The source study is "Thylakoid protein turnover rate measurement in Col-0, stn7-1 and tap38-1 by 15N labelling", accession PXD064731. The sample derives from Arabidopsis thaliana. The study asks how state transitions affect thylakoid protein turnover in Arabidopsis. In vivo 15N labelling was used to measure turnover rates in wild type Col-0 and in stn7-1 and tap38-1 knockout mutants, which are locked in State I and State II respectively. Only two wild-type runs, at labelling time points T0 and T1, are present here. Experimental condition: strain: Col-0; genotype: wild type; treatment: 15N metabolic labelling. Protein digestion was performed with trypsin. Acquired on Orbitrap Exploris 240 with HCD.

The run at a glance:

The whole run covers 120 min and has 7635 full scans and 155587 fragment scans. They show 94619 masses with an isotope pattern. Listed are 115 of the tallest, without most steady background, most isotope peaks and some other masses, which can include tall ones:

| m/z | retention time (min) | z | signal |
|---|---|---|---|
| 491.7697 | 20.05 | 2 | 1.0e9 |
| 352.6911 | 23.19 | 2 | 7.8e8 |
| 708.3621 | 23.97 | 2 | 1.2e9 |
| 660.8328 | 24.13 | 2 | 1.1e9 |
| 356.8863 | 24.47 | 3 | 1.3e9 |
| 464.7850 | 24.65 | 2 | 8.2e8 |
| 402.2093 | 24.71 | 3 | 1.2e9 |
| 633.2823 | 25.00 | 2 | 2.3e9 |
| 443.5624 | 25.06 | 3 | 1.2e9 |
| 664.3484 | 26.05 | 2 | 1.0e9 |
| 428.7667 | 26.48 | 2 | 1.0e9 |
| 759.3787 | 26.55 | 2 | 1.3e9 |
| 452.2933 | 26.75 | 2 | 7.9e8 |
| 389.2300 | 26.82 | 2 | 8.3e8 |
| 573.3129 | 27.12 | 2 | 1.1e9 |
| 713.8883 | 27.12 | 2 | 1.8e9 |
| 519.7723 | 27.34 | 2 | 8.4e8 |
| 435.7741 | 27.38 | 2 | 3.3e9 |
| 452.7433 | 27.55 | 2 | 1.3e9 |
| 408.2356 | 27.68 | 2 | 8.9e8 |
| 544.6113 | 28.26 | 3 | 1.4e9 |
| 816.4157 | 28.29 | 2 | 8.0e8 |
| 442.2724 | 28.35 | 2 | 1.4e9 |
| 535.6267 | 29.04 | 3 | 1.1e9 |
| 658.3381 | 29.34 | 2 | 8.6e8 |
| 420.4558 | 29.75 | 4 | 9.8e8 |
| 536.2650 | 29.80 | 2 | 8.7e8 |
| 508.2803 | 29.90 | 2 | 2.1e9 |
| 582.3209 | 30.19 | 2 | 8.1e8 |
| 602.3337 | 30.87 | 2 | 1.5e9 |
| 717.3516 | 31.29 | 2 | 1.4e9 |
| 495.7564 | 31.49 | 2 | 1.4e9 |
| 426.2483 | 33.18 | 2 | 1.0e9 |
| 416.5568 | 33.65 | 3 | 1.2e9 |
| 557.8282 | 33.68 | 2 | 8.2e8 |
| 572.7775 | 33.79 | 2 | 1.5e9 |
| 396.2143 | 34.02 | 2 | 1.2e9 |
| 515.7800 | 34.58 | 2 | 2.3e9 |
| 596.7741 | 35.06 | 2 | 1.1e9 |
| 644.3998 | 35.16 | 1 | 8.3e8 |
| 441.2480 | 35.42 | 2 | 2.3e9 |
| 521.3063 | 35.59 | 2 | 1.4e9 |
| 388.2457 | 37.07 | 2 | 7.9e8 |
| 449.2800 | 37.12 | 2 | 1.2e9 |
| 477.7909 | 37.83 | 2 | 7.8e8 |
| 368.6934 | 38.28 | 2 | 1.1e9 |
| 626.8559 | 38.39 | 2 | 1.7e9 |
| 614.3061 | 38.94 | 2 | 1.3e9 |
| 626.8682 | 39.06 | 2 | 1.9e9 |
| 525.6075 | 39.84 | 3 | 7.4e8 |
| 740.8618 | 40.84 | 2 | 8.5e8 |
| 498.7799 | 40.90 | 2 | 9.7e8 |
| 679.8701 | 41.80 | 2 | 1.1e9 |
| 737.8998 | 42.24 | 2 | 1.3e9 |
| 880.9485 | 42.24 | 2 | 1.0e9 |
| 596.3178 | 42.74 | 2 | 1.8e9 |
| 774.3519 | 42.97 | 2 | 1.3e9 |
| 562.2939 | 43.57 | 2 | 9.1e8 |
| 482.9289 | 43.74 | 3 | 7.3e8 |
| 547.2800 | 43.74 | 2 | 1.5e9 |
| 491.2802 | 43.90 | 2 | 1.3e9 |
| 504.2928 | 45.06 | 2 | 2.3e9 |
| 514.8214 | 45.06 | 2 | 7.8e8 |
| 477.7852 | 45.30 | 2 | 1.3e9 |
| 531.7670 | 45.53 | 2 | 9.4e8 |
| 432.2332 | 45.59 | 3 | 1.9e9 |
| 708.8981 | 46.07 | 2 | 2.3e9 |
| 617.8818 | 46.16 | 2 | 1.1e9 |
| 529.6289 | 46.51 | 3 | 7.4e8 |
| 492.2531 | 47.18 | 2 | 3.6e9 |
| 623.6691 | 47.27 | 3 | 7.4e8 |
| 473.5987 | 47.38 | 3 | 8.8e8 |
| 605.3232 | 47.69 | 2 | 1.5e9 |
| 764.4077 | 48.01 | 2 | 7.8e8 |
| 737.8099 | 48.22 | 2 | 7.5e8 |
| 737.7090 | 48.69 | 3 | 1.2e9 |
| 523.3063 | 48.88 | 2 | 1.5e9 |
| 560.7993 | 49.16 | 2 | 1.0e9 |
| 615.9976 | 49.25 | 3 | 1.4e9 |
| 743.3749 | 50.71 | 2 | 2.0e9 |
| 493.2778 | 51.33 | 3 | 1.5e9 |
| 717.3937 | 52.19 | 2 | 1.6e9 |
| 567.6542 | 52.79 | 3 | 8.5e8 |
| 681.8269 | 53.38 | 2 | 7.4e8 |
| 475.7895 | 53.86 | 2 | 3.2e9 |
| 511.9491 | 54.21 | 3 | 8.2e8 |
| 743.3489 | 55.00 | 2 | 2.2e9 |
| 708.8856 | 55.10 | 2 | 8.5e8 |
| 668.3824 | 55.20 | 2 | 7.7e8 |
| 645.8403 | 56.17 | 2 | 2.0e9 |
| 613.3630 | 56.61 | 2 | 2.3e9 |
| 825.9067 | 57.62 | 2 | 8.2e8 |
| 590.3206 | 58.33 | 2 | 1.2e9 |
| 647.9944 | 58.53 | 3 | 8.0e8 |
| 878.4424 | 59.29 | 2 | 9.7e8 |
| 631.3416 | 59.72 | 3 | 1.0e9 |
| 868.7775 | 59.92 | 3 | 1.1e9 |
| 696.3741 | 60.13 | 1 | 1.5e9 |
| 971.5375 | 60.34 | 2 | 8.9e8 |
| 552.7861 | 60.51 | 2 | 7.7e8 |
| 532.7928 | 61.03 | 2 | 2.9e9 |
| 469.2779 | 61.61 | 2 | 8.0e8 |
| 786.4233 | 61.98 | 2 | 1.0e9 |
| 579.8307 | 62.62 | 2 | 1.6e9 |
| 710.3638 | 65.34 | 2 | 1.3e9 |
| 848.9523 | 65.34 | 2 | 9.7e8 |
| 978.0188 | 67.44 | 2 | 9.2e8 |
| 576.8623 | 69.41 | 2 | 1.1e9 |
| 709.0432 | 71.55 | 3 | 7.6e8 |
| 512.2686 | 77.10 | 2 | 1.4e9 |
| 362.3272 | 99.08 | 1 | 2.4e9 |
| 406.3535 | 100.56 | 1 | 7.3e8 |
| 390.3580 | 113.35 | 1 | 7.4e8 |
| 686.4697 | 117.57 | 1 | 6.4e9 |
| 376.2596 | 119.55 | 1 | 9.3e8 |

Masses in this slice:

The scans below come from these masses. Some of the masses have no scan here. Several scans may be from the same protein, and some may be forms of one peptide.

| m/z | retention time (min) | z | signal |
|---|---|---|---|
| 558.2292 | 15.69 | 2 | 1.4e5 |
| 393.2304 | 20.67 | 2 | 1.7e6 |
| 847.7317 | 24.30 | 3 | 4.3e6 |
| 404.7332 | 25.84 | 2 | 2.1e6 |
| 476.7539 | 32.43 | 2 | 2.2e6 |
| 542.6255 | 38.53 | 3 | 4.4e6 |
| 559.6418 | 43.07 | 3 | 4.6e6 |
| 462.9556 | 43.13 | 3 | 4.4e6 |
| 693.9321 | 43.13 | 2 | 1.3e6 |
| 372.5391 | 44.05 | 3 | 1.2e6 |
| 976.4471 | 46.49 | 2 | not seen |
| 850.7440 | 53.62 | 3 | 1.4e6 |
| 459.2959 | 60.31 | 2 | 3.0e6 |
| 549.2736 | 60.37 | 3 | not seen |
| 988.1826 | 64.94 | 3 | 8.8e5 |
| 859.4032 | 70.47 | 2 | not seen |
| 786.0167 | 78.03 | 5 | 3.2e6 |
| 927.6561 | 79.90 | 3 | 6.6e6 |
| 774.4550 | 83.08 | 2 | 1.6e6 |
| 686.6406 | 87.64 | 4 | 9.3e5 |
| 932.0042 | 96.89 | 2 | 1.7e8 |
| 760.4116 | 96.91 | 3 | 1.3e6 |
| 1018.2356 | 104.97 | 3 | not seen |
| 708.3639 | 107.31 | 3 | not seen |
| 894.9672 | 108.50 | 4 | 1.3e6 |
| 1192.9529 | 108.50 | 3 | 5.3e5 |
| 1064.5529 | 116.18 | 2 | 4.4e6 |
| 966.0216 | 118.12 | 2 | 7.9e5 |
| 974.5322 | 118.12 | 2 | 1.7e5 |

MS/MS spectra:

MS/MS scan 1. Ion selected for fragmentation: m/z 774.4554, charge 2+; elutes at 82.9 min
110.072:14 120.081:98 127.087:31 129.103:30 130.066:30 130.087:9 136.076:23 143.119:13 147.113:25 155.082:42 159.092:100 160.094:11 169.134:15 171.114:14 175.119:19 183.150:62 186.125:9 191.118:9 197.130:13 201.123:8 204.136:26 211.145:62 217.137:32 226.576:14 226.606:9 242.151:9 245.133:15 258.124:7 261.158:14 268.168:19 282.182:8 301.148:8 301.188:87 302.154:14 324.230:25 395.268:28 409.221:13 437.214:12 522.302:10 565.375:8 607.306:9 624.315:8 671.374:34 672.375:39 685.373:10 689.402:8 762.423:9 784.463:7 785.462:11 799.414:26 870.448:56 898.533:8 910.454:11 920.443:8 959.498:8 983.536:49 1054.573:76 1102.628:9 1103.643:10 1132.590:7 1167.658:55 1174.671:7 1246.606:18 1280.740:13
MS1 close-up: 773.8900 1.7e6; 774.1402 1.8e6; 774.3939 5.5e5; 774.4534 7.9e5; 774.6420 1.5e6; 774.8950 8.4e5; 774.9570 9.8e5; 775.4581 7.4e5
Peaks accounted for: 175.12 -> y1 | 409.22 -> y3 | 522.30 -> y4 | 685.37 -> y5 | 799.41 -> y6 | 870.45 -> y7 | 983.54 -> y8 | 1054.57 -> y9 | 1167.66 -> y10 | 1280.74 -> y11 | 689.40 -> y12++ | 171.11 -> b2 | 268.17 -> b3 | 565.38 -> b6 | 143.12 -> a2 | 282.18 -> int. APL | 324.23 -> int. PLL | 395.27 -> int. APLL | 136.08 -> immonium Y
Best candidate: VAPLLALANYIAYR - 0.99
Protein: Heterodimeric geranylgeranyl pyrophosphate synthase large subunit 1, chloroplastic (GGPPS1, P34802)

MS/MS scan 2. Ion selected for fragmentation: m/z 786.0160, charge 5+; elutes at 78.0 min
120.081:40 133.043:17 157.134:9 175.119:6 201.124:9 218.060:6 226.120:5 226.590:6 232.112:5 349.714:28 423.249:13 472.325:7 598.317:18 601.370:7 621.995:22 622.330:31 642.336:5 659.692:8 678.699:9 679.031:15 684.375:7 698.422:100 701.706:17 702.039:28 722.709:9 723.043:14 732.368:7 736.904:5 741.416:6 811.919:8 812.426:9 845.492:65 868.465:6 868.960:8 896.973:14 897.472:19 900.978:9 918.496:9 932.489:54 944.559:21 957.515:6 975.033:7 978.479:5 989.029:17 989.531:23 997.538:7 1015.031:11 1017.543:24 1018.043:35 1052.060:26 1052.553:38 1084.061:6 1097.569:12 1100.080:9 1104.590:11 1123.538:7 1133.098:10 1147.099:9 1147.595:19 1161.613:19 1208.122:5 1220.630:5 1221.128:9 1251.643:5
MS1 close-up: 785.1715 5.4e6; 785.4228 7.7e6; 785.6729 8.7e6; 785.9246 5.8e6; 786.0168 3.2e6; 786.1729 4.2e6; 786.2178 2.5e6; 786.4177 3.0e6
Peaks accounted for: 736.90 -> y12++ | 900.98 -> y15++ | 957.52 -> y16++ | 1015.03 -> y17++ | 1100.08 -> y19++ | 1208.12 -> y21++ | 1251.64 -> y22++ | 642.34 -> b7 | 741.42 -> b8 | 997.54 -> b11 | 157.13 -> a2 | 120.08 -> immonium F
Best candidate: AIGTEGLVAGQVVDISSEGLDLNDVGLEHLEFIHLHK as its M+1 isotope - 0.85
Protein: Heterodimeric geranylgeranyl pyrophosphate synthase large subunit 1, chloroplastic (GGPPS1, P34802)

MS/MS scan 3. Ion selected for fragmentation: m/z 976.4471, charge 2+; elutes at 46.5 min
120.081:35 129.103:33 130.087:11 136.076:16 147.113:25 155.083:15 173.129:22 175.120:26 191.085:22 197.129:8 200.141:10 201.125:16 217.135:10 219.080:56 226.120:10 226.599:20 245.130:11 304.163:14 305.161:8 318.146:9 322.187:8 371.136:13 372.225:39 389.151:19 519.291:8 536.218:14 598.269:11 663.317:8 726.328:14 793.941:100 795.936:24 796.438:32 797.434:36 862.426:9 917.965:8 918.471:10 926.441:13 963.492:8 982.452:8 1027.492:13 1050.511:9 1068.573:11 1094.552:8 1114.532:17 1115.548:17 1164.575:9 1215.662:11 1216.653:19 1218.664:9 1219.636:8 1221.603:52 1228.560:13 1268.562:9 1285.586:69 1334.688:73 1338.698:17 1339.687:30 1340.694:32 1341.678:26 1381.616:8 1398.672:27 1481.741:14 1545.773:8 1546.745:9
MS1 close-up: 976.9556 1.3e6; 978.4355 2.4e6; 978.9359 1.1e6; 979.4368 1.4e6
Peaks accounted for: 175.12 -> y1 | 322.19 -> y2 | 598.27 -> y4 | 726.33 -> y5 | 926.44 -> y7 | 1027.49 -> y8 | 1114.53 -> y9 | 1228.56 -> y10 | 1285.59 -> y11 | 1398.67 -> y12 | 219.08 -> b2 | 305.16 -> y2-NH3 | 963.49 -> y8-CH4SO | 1164.58 -> y10-CH4SO | 1268.56 -> y11-NH3 | 1481.74 -> y13-CH4SO | 155.08 -> b2-CH4SO | 389.15 -> b4-H2O | 536.22 -> b5-H2O | 191.09 -> a2 | 120.08 -> immonium F
Best candidate: M[Oxidation]ASTFIGNSTSIQEM[Oxidation]FR - 0.99
Protein: Tubulin beta-3 chain (TUBB3, Q9ASR0) (or a close relative)

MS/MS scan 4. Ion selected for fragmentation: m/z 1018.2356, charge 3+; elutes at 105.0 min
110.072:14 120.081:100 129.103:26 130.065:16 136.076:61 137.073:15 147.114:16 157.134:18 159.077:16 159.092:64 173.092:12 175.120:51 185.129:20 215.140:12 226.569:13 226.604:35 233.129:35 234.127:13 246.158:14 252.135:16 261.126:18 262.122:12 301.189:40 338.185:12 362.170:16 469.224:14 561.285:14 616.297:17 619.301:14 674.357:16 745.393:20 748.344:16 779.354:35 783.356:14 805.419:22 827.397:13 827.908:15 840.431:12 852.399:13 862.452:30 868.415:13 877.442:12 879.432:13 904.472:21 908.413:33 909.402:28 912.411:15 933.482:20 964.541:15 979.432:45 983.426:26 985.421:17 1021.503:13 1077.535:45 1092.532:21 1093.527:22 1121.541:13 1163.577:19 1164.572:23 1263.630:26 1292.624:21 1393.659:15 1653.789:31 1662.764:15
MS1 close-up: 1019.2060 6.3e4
Peaks accounted for: none made
Best candidate: unidentified

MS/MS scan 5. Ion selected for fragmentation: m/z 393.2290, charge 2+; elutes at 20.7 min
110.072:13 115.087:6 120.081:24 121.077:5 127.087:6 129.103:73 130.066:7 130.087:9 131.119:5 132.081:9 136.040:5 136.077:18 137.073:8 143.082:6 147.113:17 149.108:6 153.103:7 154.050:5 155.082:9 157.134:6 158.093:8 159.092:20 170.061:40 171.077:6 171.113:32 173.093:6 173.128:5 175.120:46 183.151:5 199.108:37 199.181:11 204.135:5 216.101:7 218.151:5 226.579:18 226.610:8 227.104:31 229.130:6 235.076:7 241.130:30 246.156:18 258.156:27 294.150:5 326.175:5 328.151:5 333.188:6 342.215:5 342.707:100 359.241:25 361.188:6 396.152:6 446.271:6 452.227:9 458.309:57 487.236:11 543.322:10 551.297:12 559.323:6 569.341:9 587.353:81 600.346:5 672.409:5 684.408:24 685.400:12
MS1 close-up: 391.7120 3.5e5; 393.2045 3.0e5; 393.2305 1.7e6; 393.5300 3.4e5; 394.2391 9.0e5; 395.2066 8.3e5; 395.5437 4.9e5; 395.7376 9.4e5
Peaks accounted for: 175.12 -> y1 | 246.16 -> y2 | 359.24 -> y3 | 458.31 -> y4 | 587.35 -> y5 | 684.41 -> y6 | 342.71 -> y6++ | 199.11 -> b2 | 328.15 -> b3 | 158.09 -> y1-NH3 | 229.13 -> y2-NH3 | 342.22 -> y3-NH3 | 569.34 -> y5-H2O | 171.11 -> a2 | 227.10 -> int. PE
Best candidate: TPEVLAR - 0.99
Protein: hypothetical protein (AT9943_LOCUS18924, A0A7G2FCZ8)

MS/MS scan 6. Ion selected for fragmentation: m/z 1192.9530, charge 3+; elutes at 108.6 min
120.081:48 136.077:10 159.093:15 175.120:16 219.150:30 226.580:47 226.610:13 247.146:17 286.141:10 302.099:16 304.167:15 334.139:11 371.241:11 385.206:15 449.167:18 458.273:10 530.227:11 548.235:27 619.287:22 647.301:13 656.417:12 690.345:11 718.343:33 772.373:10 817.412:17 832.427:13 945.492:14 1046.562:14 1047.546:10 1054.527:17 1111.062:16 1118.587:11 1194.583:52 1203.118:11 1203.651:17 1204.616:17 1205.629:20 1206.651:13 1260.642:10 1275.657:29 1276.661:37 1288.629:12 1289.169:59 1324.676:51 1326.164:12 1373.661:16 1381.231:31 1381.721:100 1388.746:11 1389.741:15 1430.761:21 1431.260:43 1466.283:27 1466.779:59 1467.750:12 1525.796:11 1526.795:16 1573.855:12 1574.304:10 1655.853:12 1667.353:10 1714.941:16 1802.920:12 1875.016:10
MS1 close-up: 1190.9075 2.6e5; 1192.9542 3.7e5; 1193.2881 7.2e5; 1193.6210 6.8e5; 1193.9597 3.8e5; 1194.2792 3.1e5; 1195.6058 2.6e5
Peaks accounted for: 175.12 -> y1 | 371.24 -> y3 | 458.27 -> y4 | 656.42 -> y6 | 945.49 -> y9 | 1046.56 -> y10 | 1204.62 -> y12 | 1275.66 -> y13 | 1388.75 -> y14 | 1525.80 -> y15 | 247.15 -> b2 | 304.17 -> b3 | 548.24 -> b5 | 647.30 -> b6 | 718.34 -> b7 | 817.41 -> b8 | 530.23 -> b5-H2O | 219.15 -> a2 | 690.35 -> a7 | 286.14 -> int. DVA | 302.10 -> int. GED | 334.14 -> int. FGE | 385.21 -> int. DVAV | 449.17 -> int. FGED | 120.08 -> immonium F | 1205.63 -> y12 isotope | 1276.66 -> y13 isotope | 1389.74 -> y14 isotope | 1526.80 -> y15 isotope
Best candidate: VFGEDVAVLAGDALLSFAFEHLASATSSDVVSPVR - 0.99
Protein: Heterodimeric geranylgeranyl pyrophosphate synthase large subunit 1, chloroplastic (GGPPS1, P34802)

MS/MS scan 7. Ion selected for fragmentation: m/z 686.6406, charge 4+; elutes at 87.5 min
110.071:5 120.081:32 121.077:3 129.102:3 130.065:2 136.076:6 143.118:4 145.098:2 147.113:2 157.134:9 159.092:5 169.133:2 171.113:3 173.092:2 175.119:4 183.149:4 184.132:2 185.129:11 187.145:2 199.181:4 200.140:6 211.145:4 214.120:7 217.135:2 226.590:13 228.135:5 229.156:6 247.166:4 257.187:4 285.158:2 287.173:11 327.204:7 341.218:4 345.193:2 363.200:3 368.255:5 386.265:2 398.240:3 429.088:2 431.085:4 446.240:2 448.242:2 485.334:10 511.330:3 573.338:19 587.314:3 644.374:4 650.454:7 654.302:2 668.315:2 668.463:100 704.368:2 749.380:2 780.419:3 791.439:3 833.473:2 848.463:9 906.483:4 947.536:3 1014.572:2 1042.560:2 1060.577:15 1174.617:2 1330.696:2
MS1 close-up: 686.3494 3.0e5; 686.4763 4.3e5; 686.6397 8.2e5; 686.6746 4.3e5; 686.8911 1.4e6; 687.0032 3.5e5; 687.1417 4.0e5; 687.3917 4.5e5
Peaks accounted for: 175.12 -> y1 | 363.20 -> y3 | 573.34 -> y5 | 287.17 -> y5++ | 644.37 -> y6 | 791.44 -> y7 | 848.46 -> y8 | 947.54 -> y9 | 1060.58 -> y18++ | 185.13 -> b2 | 398.24 -> b4 | 511.33 -> b5 | 345.19 -> y3-H2O | 157.13 -> a2 | 285.16 -> int. AVN | 327.20 -> int. VNL | 341.22 -> int. NLI | 110.07 -> immonium H | 120.08 -> immonium F
Best candidate: LAVNLIPFPRLHFFMVGFAPLTSR - 0.99
Protein: Tubulin beta-3 chain (TUBB3, Q9ASR0) (or a close relative)

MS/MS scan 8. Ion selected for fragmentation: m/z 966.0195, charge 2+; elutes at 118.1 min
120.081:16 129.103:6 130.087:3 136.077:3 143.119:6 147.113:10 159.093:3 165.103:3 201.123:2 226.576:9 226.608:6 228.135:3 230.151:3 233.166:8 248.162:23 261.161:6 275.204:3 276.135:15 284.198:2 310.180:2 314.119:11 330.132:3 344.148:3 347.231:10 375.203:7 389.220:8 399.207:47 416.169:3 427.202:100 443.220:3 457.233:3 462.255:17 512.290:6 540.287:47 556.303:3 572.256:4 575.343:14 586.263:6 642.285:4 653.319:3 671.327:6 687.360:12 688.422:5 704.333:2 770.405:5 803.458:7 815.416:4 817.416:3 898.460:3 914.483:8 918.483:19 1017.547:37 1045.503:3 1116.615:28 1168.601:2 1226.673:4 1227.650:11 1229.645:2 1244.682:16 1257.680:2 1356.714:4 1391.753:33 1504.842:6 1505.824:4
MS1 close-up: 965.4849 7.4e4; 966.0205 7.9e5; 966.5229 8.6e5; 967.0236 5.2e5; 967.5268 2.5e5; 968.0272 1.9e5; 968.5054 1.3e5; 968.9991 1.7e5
Peaks accounted for: 147.11 -> y1 | 248.16 -> y2 | 347.23 -> y3 | 462.26 -> y4 | 575.34 -> y5 | 688.42 -> y6 | 803.46 -> y7 | 918.48 -> y8 | 1017.55 -> y9 | 1116.62 -> y10 | 1244.68 -> y11 | 1391.75 -> y12 | 1504.84 -> y13 | 314.12 -> b3 | 427.20 -> b4 | 540.29 -> b5 | 687.36 -> b6 | 815.42 -> b7 | 914.48 -> b8 | 129.10 -> y1-H2O | 130.09 -> y1-NH3 | 230.15 -> y2-H2O | 1226.67 -> y11-H2O | 1227.65 -> y11-NH3 | 399.21 -> a4 | 512.29 -> a5 | 201.12 -> int. VT | 228.14 -> int. QV | 233.17 -> int. LF-CO | 261.16 -> int. LF | 276.14 -> int. FQ | 284.20 -> int. IGL | 330.13 -> int. VDD | 344.15 -> int. DDI | 375.20 -> int. FQV | 389.22 -> int. LFQ | 457.23 -> int. DDIL | 120.08 -> immonium F
Best candidate: C[Pyro-carbamidomethyl]IGLLFQVVDDILDVTK - 0.70
Protein: Heterodimeric geranylgeranyl pyrophosphate synthase large subunit 1, chloroplastic (GGPPS1, P34802) (or a close relative), if the peptide is right

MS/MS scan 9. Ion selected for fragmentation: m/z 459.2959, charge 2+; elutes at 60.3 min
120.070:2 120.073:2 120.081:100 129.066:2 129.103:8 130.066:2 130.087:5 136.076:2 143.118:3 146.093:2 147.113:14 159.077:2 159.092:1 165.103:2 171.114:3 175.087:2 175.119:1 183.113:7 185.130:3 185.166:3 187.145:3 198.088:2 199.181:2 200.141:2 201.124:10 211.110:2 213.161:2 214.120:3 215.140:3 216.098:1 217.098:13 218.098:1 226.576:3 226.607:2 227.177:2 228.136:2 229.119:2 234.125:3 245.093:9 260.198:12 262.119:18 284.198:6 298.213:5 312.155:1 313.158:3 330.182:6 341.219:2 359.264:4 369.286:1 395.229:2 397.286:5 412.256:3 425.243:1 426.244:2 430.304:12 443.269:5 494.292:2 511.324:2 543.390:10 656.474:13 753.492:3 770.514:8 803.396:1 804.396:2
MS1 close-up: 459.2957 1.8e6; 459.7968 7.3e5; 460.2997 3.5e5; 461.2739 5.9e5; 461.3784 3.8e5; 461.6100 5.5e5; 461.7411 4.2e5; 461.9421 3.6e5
Peaks accounted for: 147.11 -> y1 | 260.20 -> y2 | 359.26 -> y3 | 430.30 -> y4 | 543.39 -> y5 | 656.47 -> y6 | 770.51 -> y7 | 262.12 -> b2 | 129.10 -> y1-H2O | 130.09 -> y1-NH3 | 753.49 -> y7-NH3 | 245.09 -> b2-NH3 | 234.13 -> a2 | 143.12 -> int. AV-CO | 171.11 -> int. AV | 185.13 -> int. LA | 185.17 -> int. VI-CO | 199.18 -> int. LL-CO | 200.14 -> int. NL-CO | 213.16 -> int. VI | 227.18 -> int. LL | 228.14 -> int. NL | 284.20 -> int. LAV | 298.21 -> int. LLA | 341.22 -> int. NLL | 397.29 -> int. LLAV | 412.26 -> int. NLLA | 120.08 -> immonium F
Best candidate: FNLLAVIK - 0.99
Protein: Ubiquitin carboxyl-terminal hydrolase 2 (UCH2, O04482)

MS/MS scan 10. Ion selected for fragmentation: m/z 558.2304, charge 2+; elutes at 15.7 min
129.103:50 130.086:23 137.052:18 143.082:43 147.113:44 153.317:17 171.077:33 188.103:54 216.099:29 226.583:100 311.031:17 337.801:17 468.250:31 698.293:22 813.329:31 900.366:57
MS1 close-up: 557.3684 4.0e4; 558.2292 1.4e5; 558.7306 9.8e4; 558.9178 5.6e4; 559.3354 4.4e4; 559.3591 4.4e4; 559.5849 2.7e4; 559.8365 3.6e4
Peaks accounted for: 147.11 -> y1 | 468.25 -> y4 | 698.29 -> y6 | 813.33 -> y7 | 900.37 -> y8 | 216.10 -> b2 | 129.10 -> y1-H2O | 130.09 -> y1-NH3 | 188.10 -> a2
Best candidate: NTSDDDFSSK - 0.99
Protein: Zinc finger matrin-type protein (AXX17_At5g39770, A0A178UKQ1)

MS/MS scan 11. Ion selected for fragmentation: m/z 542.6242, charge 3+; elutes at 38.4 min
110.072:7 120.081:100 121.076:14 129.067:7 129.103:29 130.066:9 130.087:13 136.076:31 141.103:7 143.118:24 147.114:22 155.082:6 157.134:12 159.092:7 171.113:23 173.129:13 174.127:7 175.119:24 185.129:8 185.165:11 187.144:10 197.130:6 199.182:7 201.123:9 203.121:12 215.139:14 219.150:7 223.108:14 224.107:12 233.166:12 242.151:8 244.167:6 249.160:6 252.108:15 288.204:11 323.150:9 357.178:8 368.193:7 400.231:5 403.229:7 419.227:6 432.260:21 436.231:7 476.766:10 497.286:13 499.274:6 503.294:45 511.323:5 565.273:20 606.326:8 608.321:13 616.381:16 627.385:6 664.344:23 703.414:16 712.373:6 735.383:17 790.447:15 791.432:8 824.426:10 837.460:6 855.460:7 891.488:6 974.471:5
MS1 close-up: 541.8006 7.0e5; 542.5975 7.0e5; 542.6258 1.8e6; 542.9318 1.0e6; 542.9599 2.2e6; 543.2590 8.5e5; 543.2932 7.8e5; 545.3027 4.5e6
Peaks accounted for: 175.12 -> y1 | 432.26 -> y4 | 503.29 -> y5 | 616.38 -> y6 | 703.41 -> y7 | 790.45 -> y8 | 891.49 -> y9 | 252.11 -> b2 | 323.15 -> b3 | 436.23 -> b4 | 565.27 -> b5 | 664.34 -> b6 | 735.38 -> b7 | 368.19 -> b7++ | 110.07 -> immonium H
Best candidate: NHALEVATSSLASVAR - 0.99
Protein: hypothetical protein (AT9943_LOCUS15162, A0A7G2EYL9)

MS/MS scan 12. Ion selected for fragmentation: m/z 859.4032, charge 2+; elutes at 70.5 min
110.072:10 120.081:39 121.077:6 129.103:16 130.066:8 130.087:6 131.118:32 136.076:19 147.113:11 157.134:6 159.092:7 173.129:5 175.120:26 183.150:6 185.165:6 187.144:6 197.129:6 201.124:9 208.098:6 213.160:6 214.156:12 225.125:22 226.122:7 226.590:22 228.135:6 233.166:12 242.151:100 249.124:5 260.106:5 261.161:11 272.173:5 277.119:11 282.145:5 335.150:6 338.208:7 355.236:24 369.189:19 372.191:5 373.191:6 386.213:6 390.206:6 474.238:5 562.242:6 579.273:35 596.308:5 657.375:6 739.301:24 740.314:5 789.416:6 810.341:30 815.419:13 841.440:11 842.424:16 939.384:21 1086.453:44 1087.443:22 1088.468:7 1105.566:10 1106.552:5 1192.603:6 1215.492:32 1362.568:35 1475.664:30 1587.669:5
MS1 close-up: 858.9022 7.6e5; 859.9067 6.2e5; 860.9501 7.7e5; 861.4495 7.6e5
Peaks accounted for: 175.12 -> y1 | 335.15 -> y2 | 579.27 -> y4 | 739.30 -> y5 | 810.34 -> y6 | 939.38 -> y7 | 1086.45 -> y8 | 1215.49 -> y9 | 1362.57 -> y10 | 242.15 -> b2 | 355.24 -> b3 | 562.24 -> y4-NH3 | 225.13 -> b2-NH3 | 338.21 -> b3-NH3 | 214.16 -> a2 | 233.17 -> int. LF-CO | 249.12 -> int. FE-CO | 261.16 -> int. LF | 277.12 -> int. FE | 372.19 -> int. LFE-H2O | 390.21 -> int. LFE | 120.08 -> immonium F
Best candidate: LQLFEFEAC[Carbamidomethyl]PFC[Carbamidomethyl]R as its M+1 isotope - 0.99
Protein: hypothetical protein (AT9943_LOCUS15162, A0A7G2EYL9)

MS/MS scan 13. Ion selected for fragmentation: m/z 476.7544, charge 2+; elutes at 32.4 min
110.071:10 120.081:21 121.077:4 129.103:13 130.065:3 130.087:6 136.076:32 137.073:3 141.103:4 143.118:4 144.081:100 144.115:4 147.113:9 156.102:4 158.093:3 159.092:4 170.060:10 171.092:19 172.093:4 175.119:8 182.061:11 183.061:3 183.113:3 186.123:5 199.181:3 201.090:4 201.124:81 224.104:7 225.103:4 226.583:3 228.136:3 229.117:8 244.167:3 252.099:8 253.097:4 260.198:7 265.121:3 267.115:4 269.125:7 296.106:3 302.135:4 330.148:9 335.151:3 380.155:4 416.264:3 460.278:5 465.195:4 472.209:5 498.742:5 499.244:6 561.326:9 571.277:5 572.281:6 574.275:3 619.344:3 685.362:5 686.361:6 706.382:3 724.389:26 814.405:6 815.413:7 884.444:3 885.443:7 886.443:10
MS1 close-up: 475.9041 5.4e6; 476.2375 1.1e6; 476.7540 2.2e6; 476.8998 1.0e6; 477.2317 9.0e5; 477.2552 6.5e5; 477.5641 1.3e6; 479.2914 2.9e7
Peaks accounted for: 147.11 -> y1 | 260.20 -> y2 | 460.28 -> y4 | 561.33 -> y5 | 724.39 -> y6 | 229.12 -> b2 | 129.10 -> y1-H2O | 130.09 -> y1-NH3 | 706.38 -> y6-H2O | 201.12 -> a2 | 302.14 -> int. TAE | 136.08 -> immonium Y
Best candidate: DIYTAELK - 0.98
Protein: Ubiquitin carboxyl-terminal hydrolase 2 (UCH2, O04482)

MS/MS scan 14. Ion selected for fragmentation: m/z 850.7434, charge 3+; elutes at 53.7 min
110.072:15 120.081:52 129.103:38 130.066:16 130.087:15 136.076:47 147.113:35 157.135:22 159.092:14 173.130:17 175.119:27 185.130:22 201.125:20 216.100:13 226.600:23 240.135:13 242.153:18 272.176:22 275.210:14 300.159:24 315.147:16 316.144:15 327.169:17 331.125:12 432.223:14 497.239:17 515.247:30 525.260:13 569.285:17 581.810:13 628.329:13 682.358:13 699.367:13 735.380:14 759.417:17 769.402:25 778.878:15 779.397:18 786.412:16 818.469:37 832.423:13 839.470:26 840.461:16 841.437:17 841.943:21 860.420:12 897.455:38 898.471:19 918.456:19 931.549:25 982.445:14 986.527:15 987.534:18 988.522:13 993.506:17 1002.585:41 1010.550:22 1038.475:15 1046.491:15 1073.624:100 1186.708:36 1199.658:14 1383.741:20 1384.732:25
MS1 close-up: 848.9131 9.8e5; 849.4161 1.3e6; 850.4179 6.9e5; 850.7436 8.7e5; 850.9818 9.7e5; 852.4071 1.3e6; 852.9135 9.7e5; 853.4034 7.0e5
Peaks accounted for: 175.12 -> y1 | 432.22 -> y4 | 569.29 -> y5 | 682.36 -> y6 | 769.40 -> y7 | 897.46 -> y8 | 1010.55 -> y9 | 735.38 -> y13++ | 778.88 -> y14++ | 860.42 -> y15++ | 982.45 -> y17++ | 1046.49 -> y18++ | 201.13 -> b2 | 993.51 -> y9-NH3 | 240.14 -> b3-H2O | 327.17 -> b4-H2O | 173.13 -> a2 | 300.16 -> int. GEL | 110.07 -> immonium H | 136.08 -> immonium Y
Best candidate: LSGSLQDEYSC[Carbamidomethyl]GELIQSLHDAAR as its M+1 isotope - 0.99
Protein: hypothetical protein (AT9943_LOCUS18461, A0A7G2F653)

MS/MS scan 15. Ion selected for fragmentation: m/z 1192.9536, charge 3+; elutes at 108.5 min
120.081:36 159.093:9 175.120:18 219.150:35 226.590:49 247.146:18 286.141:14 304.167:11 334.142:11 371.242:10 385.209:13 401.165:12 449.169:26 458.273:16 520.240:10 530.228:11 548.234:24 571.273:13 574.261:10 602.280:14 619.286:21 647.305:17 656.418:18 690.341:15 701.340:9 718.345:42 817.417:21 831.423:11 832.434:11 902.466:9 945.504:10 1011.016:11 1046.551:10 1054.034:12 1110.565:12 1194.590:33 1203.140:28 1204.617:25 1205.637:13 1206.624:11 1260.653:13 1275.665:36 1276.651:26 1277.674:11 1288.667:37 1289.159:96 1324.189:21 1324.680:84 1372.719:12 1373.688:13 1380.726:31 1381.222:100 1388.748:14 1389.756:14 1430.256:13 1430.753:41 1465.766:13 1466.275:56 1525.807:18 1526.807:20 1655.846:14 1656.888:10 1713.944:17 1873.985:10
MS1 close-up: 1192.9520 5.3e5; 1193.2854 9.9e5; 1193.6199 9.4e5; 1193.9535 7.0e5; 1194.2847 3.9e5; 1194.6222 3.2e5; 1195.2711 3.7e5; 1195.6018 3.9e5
The same precursor as scan 6 and at about the same time. The peaks in common include that scan's y4, y6, y9, y10, y12, y13, y14 and y15.
Peaks accounted for: 175.12 -> y1 | 371.24 -> y3 | 458.27 -> y4 | 656.42 -> y6 | 945.50 -> y9 | 1046.55 -> y10 | 1204.62 -> y12 | 1275.67 -> y13 | 1388.75 -> y14 | 1525.81 -> y15 | 1054.03 -> y20++ | 1110.57 -> y21++ | 1288.67 -> y25++ | 1324.19 -> y26++ | 1380.73 -> y27++ | 1430.26 -> y28++ | 1465.77 -> y29++ | 247.15 -> b2 | 304.17 -> b3 | 548.23 -> b5 | 647.31 -> b6 | 718.35 -> b7 | 817.42 -> b8 | 530.23 -> b5-H2O | 219.15 -> a2 | 520.24 -> a5 | 286.14 -> int. DVA | 334.14 -> int. FGE | 385.21 -> int. DVAV | 449.17 -> int. FGED | 120.08 -> immonium F | 1289.16 -> y25++ isotope | 1389.76 -> y14 isotope | 1430.75 -> y28++ isotope | 1526.81 -> y15 isotope
Best candidate: VFGEDVAVLAGDALLSFAFEHLASATSSDVVSPVR - 0.99
Protein: Heterodimeric geranylgeranyl pyrophosphate synthase large subunit 1, chloroplastic (GGPPS1, P34802)

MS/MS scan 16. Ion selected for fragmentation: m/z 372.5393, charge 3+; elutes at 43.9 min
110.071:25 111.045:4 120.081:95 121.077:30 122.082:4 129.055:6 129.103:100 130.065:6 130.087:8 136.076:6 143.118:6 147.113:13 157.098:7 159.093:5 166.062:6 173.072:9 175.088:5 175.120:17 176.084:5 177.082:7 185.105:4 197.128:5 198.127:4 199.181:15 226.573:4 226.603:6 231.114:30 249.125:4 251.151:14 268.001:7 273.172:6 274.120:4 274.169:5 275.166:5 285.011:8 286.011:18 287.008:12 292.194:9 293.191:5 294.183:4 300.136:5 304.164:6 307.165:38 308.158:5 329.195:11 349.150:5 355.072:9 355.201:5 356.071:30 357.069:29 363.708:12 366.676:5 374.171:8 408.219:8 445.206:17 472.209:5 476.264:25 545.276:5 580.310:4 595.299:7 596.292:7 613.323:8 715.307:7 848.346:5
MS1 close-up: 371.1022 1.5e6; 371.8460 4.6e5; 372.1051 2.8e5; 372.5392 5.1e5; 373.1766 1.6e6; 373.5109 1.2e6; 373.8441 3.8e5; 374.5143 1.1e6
Peaks accounted for: 175.12 -> y1 | 329.20 -> y3 | 476.26 -> y4 | 613.32 -> y5 | 307.17 -> y5++ | 363.71 -> y6++ | 596.29 -> y5-NH3 | 249.13 -> a2 | 110.07 -> immonium H | 120.08 -> immonium F
Best candidate: EFLLHFGPR - 0.99
Protein: hypothetical protein (AT9943_LOCUS18461, A0A7G2F653)

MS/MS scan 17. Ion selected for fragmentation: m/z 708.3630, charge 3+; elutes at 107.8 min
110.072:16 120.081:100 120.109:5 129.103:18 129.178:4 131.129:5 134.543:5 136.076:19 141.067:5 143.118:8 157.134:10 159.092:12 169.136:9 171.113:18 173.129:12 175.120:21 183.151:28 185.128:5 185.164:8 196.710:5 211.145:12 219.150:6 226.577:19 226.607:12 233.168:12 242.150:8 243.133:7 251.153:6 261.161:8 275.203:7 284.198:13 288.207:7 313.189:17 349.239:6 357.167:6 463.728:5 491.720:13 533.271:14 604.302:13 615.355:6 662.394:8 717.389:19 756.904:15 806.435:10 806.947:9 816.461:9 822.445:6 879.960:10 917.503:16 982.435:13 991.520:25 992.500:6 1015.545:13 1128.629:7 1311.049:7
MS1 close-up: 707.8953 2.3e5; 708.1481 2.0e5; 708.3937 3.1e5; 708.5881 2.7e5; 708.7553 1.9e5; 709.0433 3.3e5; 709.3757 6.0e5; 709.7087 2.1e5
Peaks accounted for: none made
Best candidate: none found
Seems to contain ions of: HLSDPFGNNLLTVIAGTAER (3+), giving 175.12 -> y1 | 533.27 -> y5 | 604.30 -> y6 | 717.39 -> y7 | 816.46 -> y8 | 917.50 -> y9 | 982.44 -> b9

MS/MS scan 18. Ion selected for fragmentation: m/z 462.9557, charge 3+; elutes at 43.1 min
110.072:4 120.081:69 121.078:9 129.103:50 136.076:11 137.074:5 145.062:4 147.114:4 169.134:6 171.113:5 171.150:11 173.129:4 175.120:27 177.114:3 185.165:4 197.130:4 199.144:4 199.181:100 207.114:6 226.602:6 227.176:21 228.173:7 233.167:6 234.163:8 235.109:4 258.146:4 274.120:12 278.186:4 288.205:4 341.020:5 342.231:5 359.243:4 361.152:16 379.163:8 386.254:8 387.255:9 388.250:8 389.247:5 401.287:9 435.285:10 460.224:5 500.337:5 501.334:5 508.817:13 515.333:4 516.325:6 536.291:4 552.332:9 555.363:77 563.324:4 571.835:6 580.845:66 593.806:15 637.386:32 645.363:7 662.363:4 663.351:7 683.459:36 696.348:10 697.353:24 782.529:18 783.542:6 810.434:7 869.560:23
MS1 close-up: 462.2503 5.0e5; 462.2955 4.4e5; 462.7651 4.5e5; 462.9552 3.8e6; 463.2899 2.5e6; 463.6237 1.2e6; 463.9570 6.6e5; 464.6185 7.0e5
Peaks accounted for: 175.12 -> y1 | 359.24 -> y3 | 555.36 -> y5 | 278.19 -> y5++ | 683.46 -> y6 | 342.23 -> y6++ | 782.53 -> y7 | 869.56 -> y8 | 435.29 -> y8++ | 508.82 -> y9++ | 552.33 -> y10++ | 580.85 -> y11++ | 637.39 -> y12++ | 227.18 -> b2 | 571.84 -> y11-H2O++ | 199.18 -> a2 | 145.06 -> int. GS | 169.13 -> int. PV-CO | 171.11 -> int. LG | 197.13 -> int. PV | 207.11 -> int. SF-CO | 228.17 -> int. VK | 235.11 -> int. SF | 258.15 -> int. LGS | 379.16 -> int. GSFS | 120.08 -> immonium F
Best candidate: LLGSFSVKPVLAR - 0.99
Protein: hypothetical protein (AT9943_LOCUS18924, A0A7G2FCZ8)

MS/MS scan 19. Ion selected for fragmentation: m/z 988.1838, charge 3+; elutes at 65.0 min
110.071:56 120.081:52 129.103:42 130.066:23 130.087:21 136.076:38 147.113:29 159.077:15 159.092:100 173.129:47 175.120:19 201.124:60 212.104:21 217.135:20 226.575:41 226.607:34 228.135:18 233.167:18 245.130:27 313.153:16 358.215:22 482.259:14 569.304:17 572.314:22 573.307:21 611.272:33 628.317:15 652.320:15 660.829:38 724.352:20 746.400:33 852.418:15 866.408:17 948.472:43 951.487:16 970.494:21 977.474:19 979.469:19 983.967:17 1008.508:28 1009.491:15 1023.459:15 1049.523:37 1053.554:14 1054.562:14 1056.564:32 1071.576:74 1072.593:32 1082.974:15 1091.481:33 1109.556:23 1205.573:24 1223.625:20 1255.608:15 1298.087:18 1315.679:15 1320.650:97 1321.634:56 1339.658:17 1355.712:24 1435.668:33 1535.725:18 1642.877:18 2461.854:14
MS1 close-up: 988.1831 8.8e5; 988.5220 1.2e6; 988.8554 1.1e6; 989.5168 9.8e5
Peaks accounted for: 147.11 -> y1 | 611.27 -> y5 | 724.35 -> y6 | 852.42 -> y7 | 951.49 -> y8 | 1008.51 -> y9 | 1109.56 -> y10 | 1320.65 -> y12 | 660.83 -> y12++ | 1435.67 -> y13 | 201.12 -> b2 | 1071.58 -> b11 | 1315.68 -> b13 | 1642.88 -> b16 | 129.10 -> y1-H2O | 130.09 -> y1-NH3 | 130.07 -> y2-NH3++ | 1205.57 -> y11-H2O | 652.32 -> y12-NH3++ | 1223.63 -> y23-H2O++ | 482.26 -> b5-NH3 | 569.30 -> b6-NH3 | 1053.55 -> b11-H2O | 1054.56 -> b11-NH3 | 173.13 -> a2 | 159.08 -> int. AS | 212.10 -> int. PN | 217.14 -> int. PF-CO | 228.14 -> int. LN | 245.13 -> int. PF | 313.15 -> int. PNT | 358.22 -> int. PFL | 572.31 -> int. PFLVD | 120.08 -> immonium F | 136.08 -> immonium Y
Best candidate: SLLNASGSNKVPFLVDPNTGVQLGDYEK - 0.90
Protein: hypothetical protein (AT9943_LOCUS15162, A0A7G2EYL9)

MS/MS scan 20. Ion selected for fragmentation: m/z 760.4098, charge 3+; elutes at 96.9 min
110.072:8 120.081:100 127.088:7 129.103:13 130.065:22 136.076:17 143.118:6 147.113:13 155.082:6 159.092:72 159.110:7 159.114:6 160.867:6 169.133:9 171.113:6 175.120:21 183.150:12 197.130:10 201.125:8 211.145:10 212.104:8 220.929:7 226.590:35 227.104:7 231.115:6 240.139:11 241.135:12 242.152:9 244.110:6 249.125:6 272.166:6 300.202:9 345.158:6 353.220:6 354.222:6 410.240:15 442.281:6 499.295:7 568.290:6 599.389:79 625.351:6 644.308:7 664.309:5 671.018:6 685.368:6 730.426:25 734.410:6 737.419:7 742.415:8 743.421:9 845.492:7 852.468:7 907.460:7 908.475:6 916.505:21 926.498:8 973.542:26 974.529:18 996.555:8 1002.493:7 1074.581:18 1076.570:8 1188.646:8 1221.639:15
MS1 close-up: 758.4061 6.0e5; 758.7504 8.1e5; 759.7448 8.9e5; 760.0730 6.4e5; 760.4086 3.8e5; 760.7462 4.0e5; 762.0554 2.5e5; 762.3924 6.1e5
Peaks accounted for: 175.12 -> y1 | 599.39 -> y5 | 300.20 -> y5++ | 730.43 -> y6 | 916.51 -> y7 | 973.54 -> y8 | 1074.58 -> y9 | 1221.64 -> y10 | 155.08 -> b2 | 127.09 -> a2 | 143.12 -> int. GL-CO | 171.11 -> int. GL | 231.12 -> int. FT-H2O | 244.11 -> int. GW | 249.13 -> int. FT | 345.16 -> int. TGW | 120.08 -> immonium F | 159.09 -> immonium W
Best candidate: GPSTGLLESTLFTGWMPTLLR as its M+2 isotope - 0.90
Protein: hypothetical protein (AT9943_LOCUS15162, A0A7G2EYL9)

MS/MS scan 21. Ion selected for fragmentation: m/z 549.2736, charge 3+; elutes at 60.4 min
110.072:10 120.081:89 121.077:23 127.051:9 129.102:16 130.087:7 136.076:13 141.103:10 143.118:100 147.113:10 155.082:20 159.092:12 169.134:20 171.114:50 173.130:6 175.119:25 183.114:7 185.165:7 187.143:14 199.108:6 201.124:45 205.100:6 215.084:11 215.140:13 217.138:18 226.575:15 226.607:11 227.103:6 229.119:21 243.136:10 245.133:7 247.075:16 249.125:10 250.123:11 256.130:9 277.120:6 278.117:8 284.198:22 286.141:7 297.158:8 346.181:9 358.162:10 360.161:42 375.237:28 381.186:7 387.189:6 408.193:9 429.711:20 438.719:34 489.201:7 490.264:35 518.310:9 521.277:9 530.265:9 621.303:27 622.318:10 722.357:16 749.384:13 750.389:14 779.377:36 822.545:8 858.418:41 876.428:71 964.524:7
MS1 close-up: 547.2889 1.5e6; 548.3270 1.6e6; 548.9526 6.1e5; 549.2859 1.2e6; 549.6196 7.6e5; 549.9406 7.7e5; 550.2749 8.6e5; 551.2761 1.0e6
Peaks accounted for: none made
Best candidate: none found

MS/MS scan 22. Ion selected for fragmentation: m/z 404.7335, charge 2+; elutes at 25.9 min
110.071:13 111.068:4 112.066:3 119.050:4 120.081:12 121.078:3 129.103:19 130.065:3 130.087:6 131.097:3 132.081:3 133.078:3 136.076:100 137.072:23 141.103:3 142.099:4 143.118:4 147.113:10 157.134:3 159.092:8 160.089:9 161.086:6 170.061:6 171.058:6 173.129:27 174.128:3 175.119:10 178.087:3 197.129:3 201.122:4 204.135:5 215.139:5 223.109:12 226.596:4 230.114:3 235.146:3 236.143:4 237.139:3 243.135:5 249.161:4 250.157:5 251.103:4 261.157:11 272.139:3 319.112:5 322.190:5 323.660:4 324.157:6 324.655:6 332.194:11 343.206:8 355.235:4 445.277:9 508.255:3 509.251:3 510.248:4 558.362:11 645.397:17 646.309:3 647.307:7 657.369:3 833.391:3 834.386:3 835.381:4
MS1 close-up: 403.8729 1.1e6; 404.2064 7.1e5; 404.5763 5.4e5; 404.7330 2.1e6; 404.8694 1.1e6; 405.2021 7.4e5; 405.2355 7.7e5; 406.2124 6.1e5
Peaks accounted for: 147.11 -> y1 | 204.14 -> y2 | 261.16 -> y3 | 332.19 -> y4 | 445.28 -> y5 | 558.36 -> y6 | 645.40 -> y7 | 251.10 -> b2 | 129.10 -> y1-H2O | 130.09 -> y1-NH3 | 223.11 -> a2 | 355.24 -> int. LLAG | 136.08 -> immonium Y
Best candidate: YSLLAGGK - 0.99
Protein: Heterodimeric geranylgeranyl pyrophosphate synthase large subunit 1, chloroplastic (GGPPS1, P34802) (or a close relative)

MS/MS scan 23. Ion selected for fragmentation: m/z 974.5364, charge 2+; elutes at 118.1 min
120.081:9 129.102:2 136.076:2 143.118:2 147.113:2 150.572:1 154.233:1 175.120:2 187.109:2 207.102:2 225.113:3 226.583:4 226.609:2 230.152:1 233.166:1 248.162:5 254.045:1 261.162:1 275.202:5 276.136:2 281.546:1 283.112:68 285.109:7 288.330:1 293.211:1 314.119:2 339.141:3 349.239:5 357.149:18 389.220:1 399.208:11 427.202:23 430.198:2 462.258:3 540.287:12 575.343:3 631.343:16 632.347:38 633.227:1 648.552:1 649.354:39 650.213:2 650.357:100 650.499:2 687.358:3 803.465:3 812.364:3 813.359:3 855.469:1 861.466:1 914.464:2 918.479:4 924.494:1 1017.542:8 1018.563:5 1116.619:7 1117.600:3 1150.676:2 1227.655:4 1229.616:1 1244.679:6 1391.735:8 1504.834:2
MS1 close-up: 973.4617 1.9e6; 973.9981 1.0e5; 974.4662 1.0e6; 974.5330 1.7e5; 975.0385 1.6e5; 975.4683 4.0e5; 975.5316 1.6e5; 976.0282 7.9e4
Peaks accounted for: 147.11 -> y1 | 248.16 -> y2 | 462.26 -> y4 | 575.34 -> y5 | 918.48 -> y8 | 1017.54 -> y9 | 1116.62 -> y10 | 1244.68 -> y11 | 1391.74 -> y12 | 1504.83 -> y13 | 129.10 -> y1-H2O | 230.15 -> y2-H2O | 1227.66 -> y11-NH3 | 120.08 -> immonium F
Best candidate: C[Carbamidomethyl]IGLLFQVVDDILDVTK - 0.90
Protein: Heterodimeric geranylgeranyl pyrophosphate synthase large subunit 1, chloroplastic (GGPPS1, P34802) (or a close relative)

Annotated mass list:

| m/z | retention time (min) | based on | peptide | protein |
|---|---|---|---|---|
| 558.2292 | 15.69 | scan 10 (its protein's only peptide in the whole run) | NTSDDDFSSK | Zinc finger matrin-type protein (A0A178UKQ1) (rests on one peptide) |
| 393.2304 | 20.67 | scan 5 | TPEVLAR | hypothetical protein (A0A7G2FCZ8) |
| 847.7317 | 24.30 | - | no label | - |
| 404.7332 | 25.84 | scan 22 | YSLLAGGK | GGPPS1 (or a close relative) |
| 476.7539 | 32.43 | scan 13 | DIYTAELK | UCH2 |
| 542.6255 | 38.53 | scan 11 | NHALEVATSSLASVAR | hypothetical protein (A0A7G2EYL9) |
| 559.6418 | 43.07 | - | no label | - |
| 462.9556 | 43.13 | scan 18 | LLGSFSVKPVLAR | hypothetical protein (A0A7G2FCZ8) |
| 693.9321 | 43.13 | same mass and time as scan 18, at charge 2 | LLGSFSVKPVLAR | hypothetical protein (A0A7G2FCZ8) |
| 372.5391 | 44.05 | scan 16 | EFLLHFGPR | hypothetical protein (A0A7G2F653) |
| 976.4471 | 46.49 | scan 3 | M[Oxidation]ASTFIGNSTSIQEM[Oxidation]FR | TUBB3 (or a close relative) |
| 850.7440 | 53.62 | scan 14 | LSGSLQDEYSC[Carbamidomethyl]GELIQSLHDAAR as its M+1 isotope | hypothetical protein (A0A7G2F653) |
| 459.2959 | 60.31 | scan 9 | FNLLAVIK | UCH2 |
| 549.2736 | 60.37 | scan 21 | no label | - |
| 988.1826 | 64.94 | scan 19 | SLLNASGSNKVPFLVDPNTGVQLGDYEK | hypothetical protein (A0A7G2EYL9) |
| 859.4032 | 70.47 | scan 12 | LQLFEFEAC[Carbamidomethyl]PFC[Carbamidomethyl]R as its M+1 isotope | hypothetical protein (A0A7G2EYL9) |
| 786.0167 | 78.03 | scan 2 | AIGTEGLVAGQVVDISSEGLDLNDVGLEHLEFIHLHK as its M+1 isotope | GGPPS1 |
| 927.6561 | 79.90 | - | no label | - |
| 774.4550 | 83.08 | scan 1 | VAPLLALANYIAYR | GGPPS1 |
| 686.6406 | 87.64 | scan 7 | LAVNLIPFPRLHFFMVGFAPLTSR | TUBB3 (or a close relative) |
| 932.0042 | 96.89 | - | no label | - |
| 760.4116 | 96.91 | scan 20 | GPSTGLLESTLFTGWMPTLLR as its M+2 isotope | hypothetical protein (A0A7G2EYL9) |
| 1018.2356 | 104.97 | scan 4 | no label | - |
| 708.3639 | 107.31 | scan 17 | no label | - |
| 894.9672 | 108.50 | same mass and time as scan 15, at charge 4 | VFGEDVAVLAGDALLSFAFEHLASATSSDVVSPVR | GGPPS1 |
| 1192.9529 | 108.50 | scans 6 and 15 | VFGEDVAVLAGDALLSFAFEHLASATSSDVVSPVR | GGPPS1 |
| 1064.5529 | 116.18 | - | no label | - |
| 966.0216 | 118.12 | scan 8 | C[Pyro-carbamidomethyl]IGLLFQVVDDILDVTK (uncertain) | GGPPS1 (or a close relative), if the peptide is right |
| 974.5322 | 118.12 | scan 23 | C[Carbamidomethyl]IGLLFQVVDDILDVTK | GGPPS1 (or a close relative) |

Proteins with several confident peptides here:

- Scans 1, 2, 6, 15, 22 and 23: 5 peptides of Heterodimeric geranylgeranyl pyrophosphate synthase large subunit 1, chloroplastic (GGPPS1, P34802). These scans cover residues 109-116, 175-209, 220-256, 288-304 and 356-369 of its 371 residues. 2 of the peptides could also come from a close relative. Scan 8 may belong here too.
- Scans 3 and 7: 2 peptides of Tubulin beta-3 chain (TUBB3, Q9ASR0). These scans cover residues 253-276 and 363-379 of its 450 residues. Each could also come from a close relative.
- Scans 5 and 18: 2 peptides of hypothetical protein (AT9943_LOCUS18924, A0A7G2FCZ8). These scans cover residues 177-183 and 186-198 of its 410 residues.
- Scans 9 and 13: 2 peptides of Ubiquitin carboxyl-terminal hydrolase 2 (UCH2, O04482). These scans cover residues 215-222 and 226-233 of its 330 residues.
- Scans 11, 12, 19 and 20: 4 peptides of hypothetical protein (AT9943_LOCUS15162, A0A7G2EYL9). These scans cover residues 732-747, 772-784, 853-873 and 932-959 of its 974 residues.
- Scans 14 and 16: 2 peptides of hypothetical protein (AT9943_LOCUS18461, A0A7G2F653). These scans cover residues 237-259 and 459-467 of its 1016 residues.